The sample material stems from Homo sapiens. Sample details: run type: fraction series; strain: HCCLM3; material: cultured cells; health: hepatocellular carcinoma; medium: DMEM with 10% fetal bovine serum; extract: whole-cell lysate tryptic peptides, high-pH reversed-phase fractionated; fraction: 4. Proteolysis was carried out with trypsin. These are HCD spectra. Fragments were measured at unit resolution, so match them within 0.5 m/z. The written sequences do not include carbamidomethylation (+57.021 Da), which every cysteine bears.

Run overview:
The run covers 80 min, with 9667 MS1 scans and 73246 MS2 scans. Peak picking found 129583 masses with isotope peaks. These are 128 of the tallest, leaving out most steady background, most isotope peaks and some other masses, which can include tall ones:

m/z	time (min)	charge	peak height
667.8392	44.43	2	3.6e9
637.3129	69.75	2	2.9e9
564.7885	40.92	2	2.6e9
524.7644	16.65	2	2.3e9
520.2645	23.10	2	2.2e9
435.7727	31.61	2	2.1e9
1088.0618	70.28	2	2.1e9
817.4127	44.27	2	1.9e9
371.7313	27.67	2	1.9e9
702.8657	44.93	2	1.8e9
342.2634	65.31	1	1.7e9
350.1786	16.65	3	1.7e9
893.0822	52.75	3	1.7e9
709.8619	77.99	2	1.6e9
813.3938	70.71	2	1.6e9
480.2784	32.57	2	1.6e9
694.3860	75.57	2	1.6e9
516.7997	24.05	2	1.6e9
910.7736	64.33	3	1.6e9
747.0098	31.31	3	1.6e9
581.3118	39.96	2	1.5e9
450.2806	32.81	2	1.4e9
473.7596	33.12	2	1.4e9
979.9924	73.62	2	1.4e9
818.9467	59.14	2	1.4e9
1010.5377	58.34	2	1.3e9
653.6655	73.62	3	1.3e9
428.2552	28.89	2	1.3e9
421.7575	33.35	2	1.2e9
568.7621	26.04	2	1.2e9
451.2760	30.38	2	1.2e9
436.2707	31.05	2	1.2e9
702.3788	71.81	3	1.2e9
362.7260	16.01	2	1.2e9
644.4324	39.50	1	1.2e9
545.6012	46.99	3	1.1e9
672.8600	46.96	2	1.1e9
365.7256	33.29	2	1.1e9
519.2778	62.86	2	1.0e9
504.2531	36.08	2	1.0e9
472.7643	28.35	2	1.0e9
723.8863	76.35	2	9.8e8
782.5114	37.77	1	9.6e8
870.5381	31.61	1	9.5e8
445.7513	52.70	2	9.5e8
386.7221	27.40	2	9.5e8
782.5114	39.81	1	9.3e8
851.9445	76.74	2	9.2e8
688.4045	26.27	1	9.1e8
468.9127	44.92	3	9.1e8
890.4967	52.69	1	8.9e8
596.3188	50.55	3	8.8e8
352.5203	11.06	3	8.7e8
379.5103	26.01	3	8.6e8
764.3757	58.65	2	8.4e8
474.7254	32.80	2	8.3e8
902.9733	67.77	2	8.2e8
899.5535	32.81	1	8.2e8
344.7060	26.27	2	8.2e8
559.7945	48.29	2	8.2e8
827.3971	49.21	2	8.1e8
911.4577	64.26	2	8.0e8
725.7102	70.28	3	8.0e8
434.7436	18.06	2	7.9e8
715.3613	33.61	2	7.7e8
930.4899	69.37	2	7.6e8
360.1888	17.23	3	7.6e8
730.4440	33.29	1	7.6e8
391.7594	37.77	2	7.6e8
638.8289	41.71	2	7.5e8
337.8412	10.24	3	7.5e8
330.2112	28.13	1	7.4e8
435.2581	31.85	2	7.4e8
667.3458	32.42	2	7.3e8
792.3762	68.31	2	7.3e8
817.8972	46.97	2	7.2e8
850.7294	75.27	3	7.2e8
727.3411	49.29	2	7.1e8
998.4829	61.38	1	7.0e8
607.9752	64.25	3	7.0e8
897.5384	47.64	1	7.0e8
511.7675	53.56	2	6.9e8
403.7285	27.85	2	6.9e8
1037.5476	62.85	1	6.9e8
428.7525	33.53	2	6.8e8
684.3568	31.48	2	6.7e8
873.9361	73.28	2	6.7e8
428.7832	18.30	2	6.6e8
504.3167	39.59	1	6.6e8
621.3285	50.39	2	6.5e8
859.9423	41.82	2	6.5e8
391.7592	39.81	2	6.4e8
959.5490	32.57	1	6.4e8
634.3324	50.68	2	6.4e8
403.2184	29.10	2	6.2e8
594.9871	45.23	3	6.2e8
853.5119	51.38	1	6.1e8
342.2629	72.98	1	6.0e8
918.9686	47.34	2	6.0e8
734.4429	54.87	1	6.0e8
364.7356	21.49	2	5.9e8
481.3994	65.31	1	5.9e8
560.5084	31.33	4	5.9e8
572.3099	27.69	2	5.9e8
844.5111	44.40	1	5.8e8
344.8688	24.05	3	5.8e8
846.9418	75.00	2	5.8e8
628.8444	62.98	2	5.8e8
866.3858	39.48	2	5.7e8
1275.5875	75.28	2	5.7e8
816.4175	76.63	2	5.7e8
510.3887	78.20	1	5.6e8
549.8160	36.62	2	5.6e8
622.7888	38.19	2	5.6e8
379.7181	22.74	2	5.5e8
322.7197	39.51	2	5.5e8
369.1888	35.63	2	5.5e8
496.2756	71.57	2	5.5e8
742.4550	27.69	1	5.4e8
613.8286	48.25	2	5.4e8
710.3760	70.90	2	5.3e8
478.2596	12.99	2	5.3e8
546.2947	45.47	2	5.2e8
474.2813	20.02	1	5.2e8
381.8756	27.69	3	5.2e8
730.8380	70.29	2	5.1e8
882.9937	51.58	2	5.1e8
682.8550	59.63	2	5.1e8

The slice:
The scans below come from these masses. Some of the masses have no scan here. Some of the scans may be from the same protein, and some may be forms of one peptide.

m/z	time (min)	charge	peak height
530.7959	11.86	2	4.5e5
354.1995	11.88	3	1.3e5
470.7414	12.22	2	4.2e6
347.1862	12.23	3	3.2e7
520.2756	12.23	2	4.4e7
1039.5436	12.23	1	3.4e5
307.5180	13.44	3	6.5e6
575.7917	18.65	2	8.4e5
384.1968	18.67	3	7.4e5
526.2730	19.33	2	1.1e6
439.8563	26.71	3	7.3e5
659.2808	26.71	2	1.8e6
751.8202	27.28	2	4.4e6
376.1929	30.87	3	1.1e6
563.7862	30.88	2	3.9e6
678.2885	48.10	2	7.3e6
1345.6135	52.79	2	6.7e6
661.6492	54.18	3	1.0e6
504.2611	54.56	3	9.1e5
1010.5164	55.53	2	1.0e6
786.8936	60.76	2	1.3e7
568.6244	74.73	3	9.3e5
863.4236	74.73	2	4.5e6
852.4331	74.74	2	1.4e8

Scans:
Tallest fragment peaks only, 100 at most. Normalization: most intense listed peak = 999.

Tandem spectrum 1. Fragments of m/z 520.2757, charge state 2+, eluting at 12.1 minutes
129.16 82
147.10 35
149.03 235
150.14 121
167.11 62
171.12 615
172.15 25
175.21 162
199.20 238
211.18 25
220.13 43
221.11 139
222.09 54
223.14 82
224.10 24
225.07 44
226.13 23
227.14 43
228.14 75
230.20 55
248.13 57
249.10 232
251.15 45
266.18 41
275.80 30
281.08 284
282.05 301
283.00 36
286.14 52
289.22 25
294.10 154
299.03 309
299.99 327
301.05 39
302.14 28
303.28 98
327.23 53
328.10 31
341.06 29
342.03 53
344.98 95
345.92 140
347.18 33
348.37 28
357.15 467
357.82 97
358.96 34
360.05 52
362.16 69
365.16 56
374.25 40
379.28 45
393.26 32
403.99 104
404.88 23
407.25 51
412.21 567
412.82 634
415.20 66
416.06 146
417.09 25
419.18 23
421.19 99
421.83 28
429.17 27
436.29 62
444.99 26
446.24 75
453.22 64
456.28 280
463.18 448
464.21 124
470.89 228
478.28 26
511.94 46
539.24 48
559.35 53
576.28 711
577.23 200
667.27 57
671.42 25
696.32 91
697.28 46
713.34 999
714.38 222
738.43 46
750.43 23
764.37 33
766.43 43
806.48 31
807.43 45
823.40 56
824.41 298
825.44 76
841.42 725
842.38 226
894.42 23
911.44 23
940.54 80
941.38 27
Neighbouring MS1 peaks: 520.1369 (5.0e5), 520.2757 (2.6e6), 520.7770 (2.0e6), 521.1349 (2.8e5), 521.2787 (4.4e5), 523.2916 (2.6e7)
Peptide: VVQHLCQR (high, 99%)
Marked peaks:
175.21 y1
303.28 y2
463.18 y3
576.28 y4
713.34 y5
357.15 y5^2
841.42 y6
421.19 y6^2
940.54 y7
470.89 y7^2
199.20 b2
327.23 b3
286.14 y2-NH3
696.32 y5-NH3
824.41 y6-NH3
171.12 a2
436.29 a4
577.23 y4 M+1
697.28 y5-NH3 M+1
714.38 y5 M+1
825.44 y6-NH3 M+1
842.38 y6 M+1
941.38 y7 M+1

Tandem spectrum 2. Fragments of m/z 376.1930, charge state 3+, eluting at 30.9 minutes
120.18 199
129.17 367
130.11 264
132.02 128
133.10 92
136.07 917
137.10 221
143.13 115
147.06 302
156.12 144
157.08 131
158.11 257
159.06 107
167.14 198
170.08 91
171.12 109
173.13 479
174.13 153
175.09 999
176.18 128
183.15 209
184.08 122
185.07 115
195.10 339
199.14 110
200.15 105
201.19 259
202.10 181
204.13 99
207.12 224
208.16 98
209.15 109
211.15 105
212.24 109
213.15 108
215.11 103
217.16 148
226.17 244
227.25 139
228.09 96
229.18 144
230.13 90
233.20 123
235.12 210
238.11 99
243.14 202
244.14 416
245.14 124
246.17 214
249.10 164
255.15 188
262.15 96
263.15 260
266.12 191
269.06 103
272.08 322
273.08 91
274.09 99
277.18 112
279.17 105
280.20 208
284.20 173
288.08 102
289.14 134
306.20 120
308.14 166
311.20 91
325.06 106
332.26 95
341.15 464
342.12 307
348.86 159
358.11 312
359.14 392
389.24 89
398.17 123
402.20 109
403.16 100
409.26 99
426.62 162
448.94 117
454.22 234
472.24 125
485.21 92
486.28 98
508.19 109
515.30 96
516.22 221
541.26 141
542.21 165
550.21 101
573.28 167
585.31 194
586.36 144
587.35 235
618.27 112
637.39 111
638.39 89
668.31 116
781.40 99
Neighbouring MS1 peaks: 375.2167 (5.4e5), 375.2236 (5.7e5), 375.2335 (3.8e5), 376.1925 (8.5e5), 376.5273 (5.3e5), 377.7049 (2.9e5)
Peptide: NQVAEMLGHK (fairly high, 90%)
Marked peaks:
147.06 y1
284.20 y2
341.15 y3
454.22 y4
585.31 y5
358.11 y6^2
243.14 b2
542.21 b5
272.08 b5^2
129.17 y1-H2O
215.11 a2

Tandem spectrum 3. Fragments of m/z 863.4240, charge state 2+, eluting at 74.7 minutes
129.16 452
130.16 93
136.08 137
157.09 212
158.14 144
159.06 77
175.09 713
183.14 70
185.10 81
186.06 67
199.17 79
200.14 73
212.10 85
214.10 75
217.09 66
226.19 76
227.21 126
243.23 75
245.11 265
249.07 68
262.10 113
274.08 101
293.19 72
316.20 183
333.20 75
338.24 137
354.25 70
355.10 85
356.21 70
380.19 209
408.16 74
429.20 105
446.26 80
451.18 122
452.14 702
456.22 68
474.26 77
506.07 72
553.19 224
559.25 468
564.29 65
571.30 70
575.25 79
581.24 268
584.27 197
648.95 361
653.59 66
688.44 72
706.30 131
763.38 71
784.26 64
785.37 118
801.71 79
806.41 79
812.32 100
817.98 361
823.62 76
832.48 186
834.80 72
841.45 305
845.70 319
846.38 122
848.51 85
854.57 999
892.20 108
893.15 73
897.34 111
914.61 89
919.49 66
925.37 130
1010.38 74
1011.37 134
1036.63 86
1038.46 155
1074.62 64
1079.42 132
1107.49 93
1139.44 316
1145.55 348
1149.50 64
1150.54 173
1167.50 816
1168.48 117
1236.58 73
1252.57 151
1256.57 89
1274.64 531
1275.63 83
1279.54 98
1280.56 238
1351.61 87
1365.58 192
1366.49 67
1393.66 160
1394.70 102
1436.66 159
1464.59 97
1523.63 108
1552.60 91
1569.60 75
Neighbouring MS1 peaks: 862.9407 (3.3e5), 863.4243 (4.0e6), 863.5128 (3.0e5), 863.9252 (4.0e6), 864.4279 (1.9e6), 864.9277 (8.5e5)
Peptide: GVGTDEACLIEILASR with a sodium ion in place of a proton (+21.982 Da) (unlocalised) (fairly high, 90%)
Marked peaks:
175.09 y1
262.10 y2
333.20 y3
446.26 y4
559.25 y5
688.44 y6
914.61 y8
1074.62 y9
1145.55 y10
1274.64 y11
706.30 y12^2
1569.60 y14
785.37 y14^2
834.80 y15^2
157.09 b2
214.10 b3
452.14 b5
581.24 b6
812.32 b8
925.37 b9
1038.46 b10
1167.50 b11
1280.56 b12
1393.66 b13
1464.59 b14
245.11 y2-NH3
316.20 y3-NH3
429.20 y4-NH3
1149.50 b11-H2O
129.16 a2
553.19 a6
784.26 a8
897.34 a9
1010.38 a10
1252.57 a12
1436.66 a14
854.57 precursor-H2O^2
1168.48 b11 M+1
1275.63 y11 M+1
1394.70 b13 M+1

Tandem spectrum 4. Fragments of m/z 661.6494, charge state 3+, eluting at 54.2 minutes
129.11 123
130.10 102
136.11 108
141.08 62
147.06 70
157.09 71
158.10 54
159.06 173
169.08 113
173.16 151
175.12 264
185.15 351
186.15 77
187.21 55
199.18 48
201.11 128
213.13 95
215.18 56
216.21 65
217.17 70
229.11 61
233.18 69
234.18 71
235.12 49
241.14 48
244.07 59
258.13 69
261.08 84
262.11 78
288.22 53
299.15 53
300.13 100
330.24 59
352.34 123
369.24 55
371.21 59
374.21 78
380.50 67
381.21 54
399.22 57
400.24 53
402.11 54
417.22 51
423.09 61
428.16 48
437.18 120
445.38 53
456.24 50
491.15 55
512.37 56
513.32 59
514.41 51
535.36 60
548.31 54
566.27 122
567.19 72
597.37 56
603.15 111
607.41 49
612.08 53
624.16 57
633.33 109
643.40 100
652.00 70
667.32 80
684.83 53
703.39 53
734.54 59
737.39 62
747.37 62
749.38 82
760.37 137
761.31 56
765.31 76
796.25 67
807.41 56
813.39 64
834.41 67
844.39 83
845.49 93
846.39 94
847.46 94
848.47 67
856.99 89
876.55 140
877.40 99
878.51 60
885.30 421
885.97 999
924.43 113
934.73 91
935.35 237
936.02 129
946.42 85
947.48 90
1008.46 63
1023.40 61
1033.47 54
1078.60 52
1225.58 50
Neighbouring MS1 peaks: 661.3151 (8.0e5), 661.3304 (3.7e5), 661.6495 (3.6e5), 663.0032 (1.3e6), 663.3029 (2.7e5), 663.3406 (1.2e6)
Peptide: TREGAEDKM(ox)TSGDVLSNR at M+1 (low, 60%)
Marked peaks:
175.12 y1
703.39 y6
352.34 y6^2
760.37 y7
548.31 y10^2
734.54 y13^2
747.37 b14^2
241.14 b2-NH3
185.15 b3-H2O^2
761.31 y7 M+1

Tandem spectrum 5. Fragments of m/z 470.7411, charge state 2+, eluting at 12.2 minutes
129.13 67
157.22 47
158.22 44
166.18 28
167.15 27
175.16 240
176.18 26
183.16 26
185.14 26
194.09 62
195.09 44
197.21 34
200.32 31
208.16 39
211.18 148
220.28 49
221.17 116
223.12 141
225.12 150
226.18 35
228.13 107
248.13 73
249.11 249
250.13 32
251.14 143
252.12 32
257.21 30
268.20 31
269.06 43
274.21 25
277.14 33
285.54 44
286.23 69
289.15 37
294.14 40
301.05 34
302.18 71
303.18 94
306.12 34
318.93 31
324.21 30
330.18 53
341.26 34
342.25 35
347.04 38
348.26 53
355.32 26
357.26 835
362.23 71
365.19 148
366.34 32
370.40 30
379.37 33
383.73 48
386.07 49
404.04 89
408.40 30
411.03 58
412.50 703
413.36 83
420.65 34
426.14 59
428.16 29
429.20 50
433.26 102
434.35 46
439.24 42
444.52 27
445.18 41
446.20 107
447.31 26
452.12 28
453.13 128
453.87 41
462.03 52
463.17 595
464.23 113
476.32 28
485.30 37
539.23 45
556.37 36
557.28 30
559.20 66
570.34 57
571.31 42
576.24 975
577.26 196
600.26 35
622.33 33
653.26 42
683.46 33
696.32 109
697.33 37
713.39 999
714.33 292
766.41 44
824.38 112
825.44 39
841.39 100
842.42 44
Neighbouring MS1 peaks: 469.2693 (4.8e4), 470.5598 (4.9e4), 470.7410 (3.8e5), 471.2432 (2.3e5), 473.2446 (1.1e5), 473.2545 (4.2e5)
Relative to scan 1, this peptide measures about 99.07 Da lighter. The two peak together, so the shorter may have broken off the longer in the ion source. The peaks in common include that scan's y1, y2, y3, y4, y5, y5^2 and y6. Shifted by that mass: scan 1's b3 to 228.13 (b2 here).
Peptide: VQHLCQR (high, 99%)
Marked peaks:
175.16 y1
303.18 y2
463.17 y3
576.24 y4
713.39 y5
357.26 y5^2
841.39 y6
228.13 b2
365.19 b3
766.41 b6
445.18 y3-H2O
446.20 y3-NH3
696.32 y5-NH3
824.38 y6-NH3
211.18 b2-NH3
348.26 b3-NH3
366.34 b3 M+1
447.31 y3-NH3 M+1
464.23 y3 M+1
577.26 y4 M+1
697.33 y5-NH3 M+1
714.33 y5 M+1
825.44 y6-NH3 M+1
842.42 y6 M+1

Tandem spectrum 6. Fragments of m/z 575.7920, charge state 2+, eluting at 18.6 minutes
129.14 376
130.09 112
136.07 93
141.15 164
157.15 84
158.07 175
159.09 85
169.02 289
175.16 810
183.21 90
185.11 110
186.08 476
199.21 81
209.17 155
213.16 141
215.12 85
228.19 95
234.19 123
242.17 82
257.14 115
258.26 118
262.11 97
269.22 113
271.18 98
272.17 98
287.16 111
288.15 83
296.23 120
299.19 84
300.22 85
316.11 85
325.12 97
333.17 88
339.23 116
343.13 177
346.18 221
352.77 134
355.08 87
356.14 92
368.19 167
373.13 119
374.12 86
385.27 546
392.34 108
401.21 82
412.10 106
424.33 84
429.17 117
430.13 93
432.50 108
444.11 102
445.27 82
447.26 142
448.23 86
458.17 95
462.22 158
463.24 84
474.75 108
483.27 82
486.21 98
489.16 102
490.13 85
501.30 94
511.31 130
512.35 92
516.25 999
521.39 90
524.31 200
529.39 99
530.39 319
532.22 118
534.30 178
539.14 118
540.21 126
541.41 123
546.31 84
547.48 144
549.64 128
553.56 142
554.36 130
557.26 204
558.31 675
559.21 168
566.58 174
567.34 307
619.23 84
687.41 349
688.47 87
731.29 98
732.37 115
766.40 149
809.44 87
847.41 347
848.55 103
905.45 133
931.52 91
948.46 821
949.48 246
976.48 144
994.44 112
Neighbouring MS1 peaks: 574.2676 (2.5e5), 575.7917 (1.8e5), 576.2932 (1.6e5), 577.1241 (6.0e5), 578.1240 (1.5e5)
Peptide: GQTCYRPLR (high, 99%)
Marked peaks:
175.16 y1
385.27 y3
186.08 b2
287.16 b3
447.26 b4
766.40 b6
976.48 b8
157.15 y1-H2O
169.02 b2-NH3
269.22 b3-H2O
429.17 b4-H2O
158.07 a2 or y1-NH3
271.18 y2-NH3 or y4^2
136.07 imm(Y)

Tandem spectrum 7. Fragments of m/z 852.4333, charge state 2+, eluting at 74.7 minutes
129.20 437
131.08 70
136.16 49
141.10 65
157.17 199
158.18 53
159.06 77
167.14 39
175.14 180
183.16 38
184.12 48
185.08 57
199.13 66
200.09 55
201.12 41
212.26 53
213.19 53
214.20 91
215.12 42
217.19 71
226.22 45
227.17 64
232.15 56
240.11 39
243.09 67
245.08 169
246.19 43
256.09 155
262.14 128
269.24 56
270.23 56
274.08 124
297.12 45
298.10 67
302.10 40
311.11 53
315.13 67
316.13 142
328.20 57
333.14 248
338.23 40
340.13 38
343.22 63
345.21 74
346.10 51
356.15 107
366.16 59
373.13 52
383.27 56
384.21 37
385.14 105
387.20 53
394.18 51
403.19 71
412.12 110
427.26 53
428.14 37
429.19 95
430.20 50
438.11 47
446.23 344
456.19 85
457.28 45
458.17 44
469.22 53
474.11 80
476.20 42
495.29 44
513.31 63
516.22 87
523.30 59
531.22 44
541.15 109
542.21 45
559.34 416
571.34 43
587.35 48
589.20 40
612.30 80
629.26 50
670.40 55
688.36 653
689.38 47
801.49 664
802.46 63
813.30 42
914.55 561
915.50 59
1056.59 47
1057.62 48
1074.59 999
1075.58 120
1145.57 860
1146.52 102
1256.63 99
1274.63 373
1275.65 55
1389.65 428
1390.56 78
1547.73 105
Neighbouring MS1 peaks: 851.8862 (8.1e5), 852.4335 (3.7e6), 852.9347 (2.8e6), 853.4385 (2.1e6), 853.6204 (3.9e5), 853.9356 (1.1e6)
Against scan 3, the neutral mass is about 21.98 Da lighter. Recurring here: scan 3's y3, y4, y5, y6, y8, y9, y10 and y11. Moved by the same mass: scan 3's b5 to 430.20, y14 to 1547.73.
Peptide: GVGTDEACLIEILASR (high, 99%)
Marked peaks:
175.14 y1
262.14 y2
333.14 y3
446.23 y4
559.34 y5
688.36 y6
801.49 y7
914.55 y8
1074.59 y9
1145.57 y10
1274.63 y11
1389.65 y12
1547.73 y14
157.17 b2
214.20 b3
430.20 b5
245.08 y2-NH3
316.13 y3-NH3
429.19 y4-NH3
670.40 y6-H2O
1056.59 y9-H2O
1057.62 y9-NH3
1256.63 y11-H2O
297.12 b4-H2O
412.12 b5-H2O
541.15 b6-H2O
612.30 b7-H2O
129.20 a2
531.22 a6
542.21 b6-H2O M+1
689.38 y6 M+1
802.46 y7 M+1
915.50 y8 M+1
1075.58 y9 M+1
1146.52 y10 M+1
1275.65 y11 M+1
1390.56 y12 M+1

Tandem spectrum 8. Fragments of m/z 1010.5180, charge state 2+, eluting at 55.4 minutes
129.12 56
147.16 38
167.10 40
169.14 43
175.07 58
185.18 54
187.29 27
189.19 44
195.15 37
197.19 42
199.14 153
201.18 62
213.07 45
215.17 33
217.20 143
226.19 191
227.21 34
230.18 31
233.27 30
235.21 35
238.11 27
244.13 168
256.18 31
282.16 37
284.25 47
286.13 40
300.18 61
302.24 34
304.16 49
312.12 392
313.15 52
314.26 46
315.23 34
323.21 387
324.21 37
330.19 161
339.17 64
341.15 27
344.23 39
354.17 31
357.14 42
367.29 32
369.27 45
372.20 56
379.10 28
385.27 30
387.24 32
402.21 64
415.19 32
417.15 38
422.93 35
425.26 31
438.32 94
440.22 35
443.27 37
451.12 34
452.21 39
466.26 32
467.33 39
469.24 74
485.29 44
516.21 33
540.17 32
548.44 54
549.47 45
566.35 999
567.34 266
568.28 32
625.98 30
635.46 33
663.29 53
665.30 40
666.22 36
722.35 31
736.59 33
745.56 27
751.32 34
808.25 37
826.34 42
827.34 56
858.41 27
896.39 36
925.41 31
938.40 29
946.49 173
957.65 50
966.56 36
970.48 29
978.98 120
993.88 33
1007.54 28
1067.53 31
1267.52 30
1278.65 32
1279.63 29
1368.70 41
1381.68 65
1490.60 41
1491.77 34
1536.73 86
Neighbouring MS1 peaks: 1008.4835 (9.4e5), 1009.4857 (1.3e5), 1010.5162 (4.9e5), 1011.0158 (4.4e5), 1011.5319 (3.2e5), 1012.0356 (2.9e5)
Peptide: DTLLSPDSSFEYVPPKPK (high, 99%)
Marked peaks:
147.16 y1
244.13 y2
372.20 y3
469.24 y4
566.35 y5
957.65 y8
1278.65 y11
217.20 b2
330.19 b3
443.27 b4
129.12 y1-H2O
226.19 y2-H2O
452.21 y4-NH3
199.14 b2-H2O
312.12 b3-H2O
425.26 b4-H2O
302.24 a3
415.19 a4
567.34 y5 M+1
1279.63 y11 M+1

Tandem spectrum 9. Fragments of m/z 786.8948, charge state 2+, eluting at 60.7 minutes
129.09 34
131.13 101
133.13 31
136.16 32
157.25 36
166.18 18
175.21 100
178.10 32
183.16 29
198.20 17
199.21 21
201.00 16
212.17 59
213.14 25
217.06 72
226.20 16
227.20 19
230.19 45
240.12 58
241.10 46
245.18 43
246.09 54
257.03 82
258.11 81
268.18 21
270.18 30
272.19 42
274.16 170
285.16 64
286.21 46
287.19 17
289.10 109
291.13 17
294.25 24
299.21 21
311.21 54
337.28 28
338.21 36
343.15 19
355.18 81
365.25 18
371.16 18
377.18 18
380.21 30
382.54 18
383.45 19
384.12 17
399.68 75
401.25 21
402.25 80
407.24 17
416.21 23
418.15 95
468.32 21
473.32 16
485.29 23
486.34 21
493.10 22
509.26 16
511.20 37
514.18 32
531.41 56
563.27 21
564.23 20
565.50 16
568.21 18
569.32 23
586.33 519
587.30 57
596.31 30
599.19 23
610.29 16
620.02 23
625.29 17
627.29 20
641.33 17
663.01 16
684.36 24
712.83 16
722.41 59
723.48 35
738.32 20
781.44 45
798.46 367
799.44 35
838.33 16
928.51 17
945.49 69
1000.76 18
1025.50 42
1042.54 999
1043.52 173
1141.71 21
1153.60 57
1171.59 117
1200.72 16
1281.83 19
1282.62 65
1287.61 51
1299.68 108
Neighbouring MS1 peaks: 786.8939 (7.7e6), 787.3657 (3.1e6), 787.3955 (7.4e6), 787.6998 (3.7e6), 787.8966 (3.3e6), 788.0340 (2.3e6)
Peptide: LCQEPFPDGLQLR (high, 99%)
Marked peaks:
175.21 y1
416.21 y3
586.33 y5
798.46 y7
945.49 y8
1042.54 y9
1171.59 y10
1299.68 y11
274.16 b2
402.25 b3
270.18 y2-H2O
569.32 y5-NH3
684.36 y6-NH3
781.44 y7-NH3
1025.50 y9-NH3
1153.60 y10-H2O
1282.62 y11-NH3
514.18 b4-NH3
246.09 a2
587.30 y5 M+1
799.44 y7 M+1
1043.52 y9 M+1

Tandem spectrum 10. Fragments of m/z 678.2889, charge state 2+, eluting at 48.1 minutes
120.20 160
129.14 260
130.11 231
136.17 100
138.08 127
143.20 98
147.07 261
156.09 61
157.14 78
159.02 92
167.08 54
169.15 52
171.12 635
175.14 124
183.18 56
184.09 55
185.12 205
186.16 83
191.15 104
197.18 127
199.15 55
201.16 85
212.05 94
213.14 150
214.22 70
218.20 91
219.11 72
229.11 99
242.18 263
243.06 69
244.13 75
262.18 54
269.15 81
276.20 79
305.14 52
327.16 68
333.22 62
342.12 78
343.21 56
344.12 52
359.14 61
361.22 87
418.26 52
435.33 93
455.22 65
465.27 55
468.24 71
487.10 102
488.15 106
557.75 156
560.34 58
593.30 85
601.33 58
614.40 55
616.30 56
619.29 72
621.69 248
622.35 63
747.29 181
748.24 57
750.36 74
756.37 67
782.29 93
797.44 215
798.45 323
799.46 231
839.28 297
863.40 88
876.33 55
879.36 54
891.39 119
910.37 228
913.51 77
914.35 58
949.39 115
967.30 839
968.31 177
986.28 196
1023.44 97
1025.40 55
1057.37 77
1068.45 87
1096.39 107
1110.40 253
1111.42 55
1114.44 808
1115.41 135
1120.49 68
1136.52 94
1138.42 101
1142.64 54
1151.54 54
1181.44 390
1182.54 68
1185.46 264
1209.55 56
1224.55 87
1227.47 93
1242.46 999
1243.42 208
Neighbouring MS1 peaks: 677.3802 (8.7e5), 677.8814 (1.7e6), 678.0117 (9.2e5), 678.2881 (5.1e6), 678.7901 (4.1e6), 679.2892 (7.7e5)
Peptide: IGAFGYMECSAK plus a sodium ion in place of a proton (+21.982 Da), site not determined (fairly high, 90%)
Marked peaks:
147.07 y1
218.20 y2
305.14 y3
465.27 y4
616.30 y5
747.29 y6
910.37 y7
967.30 y8
1114.44 y9
557.75 y9^2
1185.46 y10
593.30 y10^2
1242.46 y11
621.69 y11^2
171.12 b2
242.18 b3
891.39 b8
1138.42 b10
1209.55 b11
129.14 y1-H2O
201.16 y2-NH3
949.39 y8-H2O
1096.39 y9-H2O
1120.49 b10-H2O
143.20 a2
361.22 a4
418.26 a5
863.40 a8
1023.44 a9
1110.40 a10
1181.44 a11
120.20 imm(F)
136.17 imm(Y)
748.24 y6 M+1
968.31 y8 M+1
1115.41 y9 M+1
1243.42 y11 M+1

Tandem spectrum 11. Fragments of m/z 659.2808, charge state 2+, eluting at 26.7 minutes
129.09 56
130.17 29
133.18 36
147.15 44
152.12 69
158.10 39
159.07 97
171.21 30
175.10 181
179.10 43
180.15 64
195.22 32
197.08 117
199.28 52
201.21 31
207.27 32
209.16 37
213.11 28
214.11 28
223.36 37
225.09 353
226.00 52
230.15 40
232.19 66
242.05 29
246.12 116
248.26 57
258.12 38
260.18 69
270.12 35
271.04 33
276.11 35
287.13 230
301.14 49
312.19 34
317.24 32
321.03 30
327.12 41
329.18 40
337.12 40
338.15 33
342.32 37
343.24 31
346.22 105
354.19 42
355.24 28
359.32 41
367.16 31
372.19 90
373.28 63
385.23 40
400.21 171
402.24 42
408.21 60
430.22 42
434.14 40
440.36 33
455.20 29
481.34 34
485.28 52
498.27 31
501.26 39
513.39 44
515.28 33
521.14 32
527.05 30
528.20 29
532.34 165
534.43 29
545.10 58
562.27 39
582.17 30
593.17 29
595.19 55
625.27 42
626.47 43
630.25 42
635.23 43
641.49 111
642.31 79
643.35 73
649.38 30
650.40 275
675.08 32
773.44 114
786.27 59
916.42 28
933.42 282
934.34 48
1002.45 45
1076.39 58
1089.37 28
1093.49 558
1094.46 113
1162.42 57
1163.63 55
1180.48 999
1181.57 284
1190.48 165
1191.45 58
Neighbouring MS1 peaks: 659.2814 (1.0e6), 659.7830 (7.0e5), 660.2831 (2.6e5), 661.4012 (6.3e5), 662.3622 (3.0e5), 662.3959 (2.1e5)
Peptide: HSCCLQWNGR (high, 99%)
Marked peaks:
175.10 y1
232.19 y2
346.22 y3
532.34 y4
773.44 y6
933.42 y7
1093.49 y8
1180.48 y9
225.09 b2
385.23 b3
545.10 b4
786.27 b6
158.10 y1-NH3
329.18 y3-NH3
515.28 y4-NH3
916.42 y7-NH3
367.16 b3-H2O
197.08 a2
650.40 precursor-H2O^2
159.07 imm(W)
934.34 y7 M+1
1094.46 y8 M+1
1181.57 y9 M+1

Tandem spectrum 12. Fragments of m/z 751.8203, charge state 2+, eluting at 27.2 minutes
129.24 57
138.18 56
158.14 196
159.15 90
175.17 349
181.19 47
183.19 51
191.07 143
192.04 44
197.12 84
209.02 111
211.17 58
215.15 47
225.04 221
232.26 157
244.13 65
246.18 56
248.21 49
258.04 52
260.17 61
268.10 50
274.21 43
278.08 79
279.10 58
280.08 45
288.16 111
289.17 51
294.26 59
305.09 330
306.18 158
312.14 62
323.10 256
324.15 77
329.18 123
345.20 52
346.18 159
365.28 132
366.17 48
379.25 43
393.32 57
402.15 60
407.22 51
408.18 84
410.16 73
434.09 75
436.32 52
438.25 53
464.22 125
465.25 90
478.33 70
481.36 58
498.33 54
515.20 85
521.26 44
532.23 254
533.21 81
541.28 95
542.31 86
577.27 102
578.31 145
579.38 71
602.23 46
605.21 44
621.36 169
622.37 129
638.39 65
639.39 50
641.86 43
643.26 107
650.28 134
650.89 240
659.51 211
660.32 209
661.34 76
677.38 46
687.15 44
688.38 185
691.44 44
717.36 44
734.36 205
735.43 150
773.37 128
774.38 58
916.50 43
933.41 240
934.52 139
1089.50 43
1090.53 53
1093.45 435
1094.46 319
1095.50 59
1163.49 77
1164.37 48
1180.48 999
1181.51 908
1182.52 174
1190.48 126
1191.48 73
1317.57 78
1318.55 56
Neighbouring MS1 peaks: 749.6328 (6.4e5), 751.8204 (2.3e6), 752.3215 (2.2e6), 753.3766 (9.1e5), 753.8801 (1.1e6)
Against scan 11, the neutral mass is about 185.08 Da heavier. Shared peaks include scan 11's y1, y2, y3, y4, y6, y7, y8 and y9. Moved by the same mass: that scan's b2 to 410.16 (b4 here).
Peptide: NAHSCCLQWNGR (high, 99%)
Marked peaks:
175.17 y1
232.26 y2
346.18 y3
532.23 y4
660.32 y5
773.37 y6
933.41 y7
1093.45 y8
1180.48 y9
1317.57 y10
659.51 y10^2
323.10 b3
410.16 b4
215.15 y2-NH3
329.18 y3-NH3
515.20 y4-NH3
643.26 y5-NH3
1163.49 y9-NH3
650.28 y10-H2O^2
305.09 b3-H2O
158.14 a2 or y1-NH3
533.21 y4 M+1
661.34 y5 M+1
774.38 y6 M+1
934.52 y7 M+1
1094.46 y8 M+1
1164.37 y9-NH3 M+1
1181.51 y9 M+1
1318.55 y10 M+1

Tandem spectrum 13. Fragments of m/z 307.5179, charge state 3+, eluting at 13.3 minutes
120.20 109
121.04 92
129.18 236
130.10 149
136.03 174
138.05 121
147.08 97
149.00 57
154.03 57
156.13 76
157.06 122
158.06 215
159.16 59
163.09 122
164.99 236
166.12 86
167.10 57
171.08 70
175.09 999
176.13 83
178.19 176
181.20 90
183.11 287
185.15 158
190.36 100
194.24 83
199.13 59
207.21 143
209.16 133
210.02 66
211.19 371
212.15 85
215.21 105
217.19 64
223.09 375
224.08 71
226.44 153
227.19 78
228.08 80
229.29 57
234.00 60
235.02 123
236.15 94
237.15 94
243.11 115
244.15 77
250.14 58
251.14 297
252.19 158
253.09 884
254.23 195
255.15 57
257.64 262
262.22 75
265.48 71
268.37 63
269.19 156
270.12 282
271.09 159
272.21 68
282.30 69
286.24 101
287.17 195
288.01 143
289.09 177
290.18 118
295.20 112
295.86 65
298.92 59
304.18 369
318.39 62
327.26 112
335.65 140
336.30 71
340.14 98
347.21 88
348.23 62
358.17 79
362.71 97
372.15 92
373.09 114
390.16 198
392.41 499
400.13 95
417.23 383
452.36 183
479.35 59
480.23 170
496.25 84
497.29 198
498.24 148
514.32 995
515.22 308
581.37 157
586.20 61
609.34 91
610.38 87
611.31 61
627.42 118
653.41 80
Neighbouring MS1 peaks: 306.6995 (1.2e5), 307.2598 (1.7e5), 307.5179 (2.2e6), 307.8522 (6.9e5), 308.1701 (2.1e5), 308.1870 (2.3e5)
Peptide: HLRPLER (high, 99%)
Marked peaks:
175.09 y1
304.18 y2
417.23 y3
514.32 y4
257.64 y4^2
335.65 y5^2
392.41 y6^2
251.14 b2
253.09 b4^2
157.06 y1-H2O
158.06 y1-NH3
287.17 y2-NH3
223.09 a2
515.22 y4 M+1

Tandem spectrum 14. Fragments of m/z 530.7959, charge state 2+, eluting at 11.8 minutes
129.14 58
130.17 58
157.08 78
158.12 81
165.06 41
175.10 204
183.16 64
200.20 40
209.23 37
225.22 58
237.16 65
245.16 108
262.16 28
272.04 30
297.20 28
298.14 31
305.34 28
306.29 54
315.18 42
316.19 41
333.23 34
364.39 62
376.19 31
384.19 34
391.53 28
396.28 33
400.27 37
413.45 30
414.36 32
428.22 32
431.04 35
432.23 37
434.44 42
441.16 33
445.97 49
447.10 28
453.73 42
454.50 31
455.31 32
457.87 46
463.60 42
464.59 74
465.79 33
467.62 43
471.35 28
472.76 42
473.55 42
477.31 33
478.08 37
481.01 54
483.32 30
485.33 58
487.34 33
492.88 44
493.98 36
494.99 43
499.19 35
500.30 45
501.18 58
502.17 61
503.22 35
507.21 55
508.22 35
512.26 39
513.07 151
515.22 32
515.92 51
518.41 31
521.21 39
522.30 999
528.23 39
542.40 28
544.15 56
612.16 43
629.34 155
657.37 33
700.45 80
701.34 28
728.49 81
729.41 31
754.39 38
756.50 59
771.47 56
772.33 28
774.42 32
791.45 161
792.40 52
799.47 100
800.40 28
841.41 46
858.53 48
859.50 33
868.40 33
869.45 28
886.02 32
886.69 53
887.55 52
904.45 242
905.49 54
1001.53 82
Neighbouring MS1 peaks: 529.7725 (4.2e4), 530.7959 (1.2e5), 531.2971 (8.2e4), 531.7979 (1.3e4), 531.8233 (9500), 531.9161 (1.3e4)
Peptide: RLGSSQVASR (high, 99%)
Marked peaks:
175.10 y1
262.16 y2
333.23 y3
432.23 y4
791.45 y8
904.45 y9
629.34 b6
728.49 b7
799.47 b8
157.08 y1-H2O
158.12 y1-NH3
245.16 y2-NH3
774.42 y8-NH3
483.32 b5-H2O
129.14 a1
729.41 b7 M+1
792.40 y8 M+1
800.40 b8 M+1
905.49 y9 M+1

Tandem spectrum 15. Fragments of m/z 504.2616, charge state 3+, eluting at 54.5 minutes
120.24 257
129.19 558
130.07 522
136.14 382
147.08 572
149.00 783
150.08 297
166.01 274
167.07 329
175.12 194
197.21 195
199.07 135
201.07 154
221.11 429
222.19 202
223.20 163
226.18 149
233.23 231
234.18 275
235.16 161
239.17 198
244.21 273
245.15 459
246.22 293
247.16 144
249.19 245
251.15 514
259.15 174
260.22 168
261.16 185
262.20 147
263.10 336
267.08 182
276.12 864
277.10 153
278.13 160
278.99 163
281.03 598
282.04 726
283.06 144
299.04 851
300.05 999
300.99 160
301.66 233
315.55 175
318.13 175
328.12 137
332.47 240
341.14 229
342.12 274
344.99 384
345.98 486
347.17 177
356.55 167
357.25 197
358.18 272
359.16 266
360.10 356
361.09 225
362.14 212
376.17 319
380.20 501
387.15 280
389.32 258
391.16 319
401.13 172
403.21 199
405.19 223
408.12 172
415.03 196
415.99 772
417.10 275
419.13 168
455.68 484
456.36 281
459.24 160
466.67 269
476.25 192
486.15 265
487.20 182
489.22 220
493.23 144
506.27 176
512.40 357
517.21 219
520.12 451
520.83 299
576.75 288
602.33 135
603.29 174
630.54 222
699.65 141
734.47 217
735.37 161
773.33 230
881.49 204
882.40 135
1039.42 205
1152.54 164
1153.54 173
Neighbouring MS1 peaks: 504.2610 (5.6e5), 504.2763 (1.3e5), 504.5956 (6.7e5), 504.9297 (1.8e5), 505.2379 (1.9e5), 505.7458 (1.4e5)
Peptide: IHELHFMDELVK (high, 99%)
Marked peaks:
147.08 y1
603.29 y5
734.47 y6
881.49 y7
699.65 y11^2
251.15 b2
380.20 b3
493.23 b4
389.32 b6^2
512.40 b8^2
1152.54 b9
576.75 b9^2
455.68 b11^3
129.19 y1-H2O
233.23 b2-H2O
120.24 imm(F)
882.40 y7 M+1

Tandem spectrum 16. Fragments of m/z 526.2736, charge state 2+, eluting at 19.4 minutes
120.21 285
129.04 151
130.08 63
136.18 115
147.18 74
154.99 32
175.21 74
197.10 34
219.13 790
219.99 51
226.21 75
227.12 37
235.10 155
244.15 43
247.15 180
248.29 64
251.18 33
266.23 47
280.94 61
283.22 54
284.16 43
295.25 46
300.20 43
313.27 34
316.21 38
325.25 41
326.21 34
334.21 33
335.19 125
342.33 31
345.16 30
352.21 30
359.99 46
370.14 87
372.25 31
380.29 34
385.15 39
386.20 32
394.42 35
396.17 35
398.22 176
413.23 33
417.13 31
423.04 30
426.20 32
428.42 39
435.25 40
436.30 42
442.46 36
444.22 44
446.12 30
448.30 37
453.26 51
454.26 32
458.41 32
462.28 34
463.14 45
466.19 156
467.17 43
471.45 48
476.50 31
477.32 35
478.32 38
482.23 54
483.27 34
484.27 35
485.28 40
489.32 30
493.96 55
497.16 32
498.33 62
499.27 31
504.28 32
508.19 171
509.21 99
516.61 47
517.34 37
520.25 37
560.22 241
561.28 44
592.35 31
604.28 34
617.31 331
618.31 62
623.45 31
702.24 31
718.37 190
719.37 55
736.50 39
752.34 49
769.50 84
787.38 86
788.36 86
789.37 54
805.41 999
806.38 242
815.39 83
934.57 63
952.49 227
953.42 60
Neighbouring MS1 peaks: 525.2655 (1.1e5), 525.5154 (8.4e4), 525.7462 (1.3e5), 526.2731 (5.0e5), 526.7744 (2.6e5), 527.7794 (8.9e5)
Peptide: VFSTGPQSTK (high, 99%)
Marked peaks:
147.18 y1
335.19 y3
560.22 y5
617.31 y6
718.37 y7
805.41 y8
952.49 y9
247.15 b2
334.21 b3
435.25 b4
129.04 y1-H2O
788.36 y8-NH3
316.21 b3-H2O
417.13 b4-H2O
219.13 a2
787.38 b8-NH3 or y8-H2O
120.21 imm(F)
618.31 y6 M+1
719.37 y7 M+1
789.37 y8-NH3 M+1
806.38 y8 M+1
953.42 y9 M+1

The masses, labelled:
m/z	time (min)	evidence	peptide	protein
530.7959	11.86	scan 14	RLGSSQVASR	INTS1
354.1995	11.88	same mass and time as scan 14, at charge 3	RLGSSQVASR	INTS1
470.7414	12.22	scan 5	VQHLCQR	THEM6
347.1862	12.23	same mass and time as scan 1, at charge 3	VVQHLCQR	THEM6
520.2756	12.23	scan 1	VVQHLCQR	THEM6
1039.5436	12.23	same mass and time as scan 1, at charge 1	VVQHLCQR	THEM6
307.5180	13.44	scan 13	HLRPLER	TRIM47
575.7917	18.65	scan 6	GQTCYRPLR	CTSZ
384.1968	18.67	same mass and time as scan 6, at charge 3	GQTCYRPLR	CTSZ
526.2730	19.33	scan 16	VFSTGPQSTK	PRMT3
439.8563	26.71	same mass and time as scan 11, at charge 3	HSCCLQWNGR	TRIM47
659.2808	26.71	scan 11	HSCCLQWNGR	TRIM47
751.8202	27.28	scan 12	NAHSCCLQWNGR	TRIM47
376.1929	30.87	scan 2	NQVAEMLGHK	WDR62
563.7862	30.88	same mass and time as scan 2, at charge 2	NQVAEMLGHK	WDR62
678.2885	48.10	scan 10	IGAFGYMECSAK, carrying a sodium ion in place of a proton (+21.982 Da) at an undetermined site	RHOA
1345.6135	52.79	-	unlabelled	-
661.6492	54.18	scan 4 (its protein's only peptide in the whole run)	TREGAEDKM(ox)TSGDVLSNR at M+1 (uncertain)	BPNT2, if the peptide is right (rests on one peptide)
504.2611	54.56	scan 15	IHELHFMDELVK	WDR62
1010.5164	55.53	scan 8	DTLLSPDSSFEYVPPKPK	KIF4A
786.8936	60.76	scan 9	LCQEPFPDGLQLR	TRIM47
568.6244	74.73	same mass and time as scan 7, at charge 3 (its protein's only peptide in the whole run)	GVGTDEACLIEILASR	ANXA11 (rests on one peptide)
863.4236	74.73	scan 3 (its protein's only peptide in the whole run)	GVGTDEACLIEILASR with a sodium ion in place of a proton (+21.982 Da); the site is not settled	ANXA11 (rests on one peptide)
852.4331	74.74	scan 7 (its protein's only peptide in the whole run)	GVGTDEACLIEILASR	ANXA11 (rests on one peptide)

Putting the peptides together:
- Scans 1 and 5: 2 peptides of Protein THEM6 (THEM6, Q8WUY1). These scans cover residues 163-170 of its 208 residues.
- Scans 2 and 15: 2 peptides of WD repeat-containing protein 62 (WDR62, O43379). These scans cover residues 146-155 and 518-529 of its 1518 residues.
- Scans 9, 11, 12 and 13: 4 peptides of E3 ubiquitin-protein ligase TRIM47 (TRIM47, Q96LD4). These scans cover residues 56-68, 185-191 and 516-527 of its 638 residues.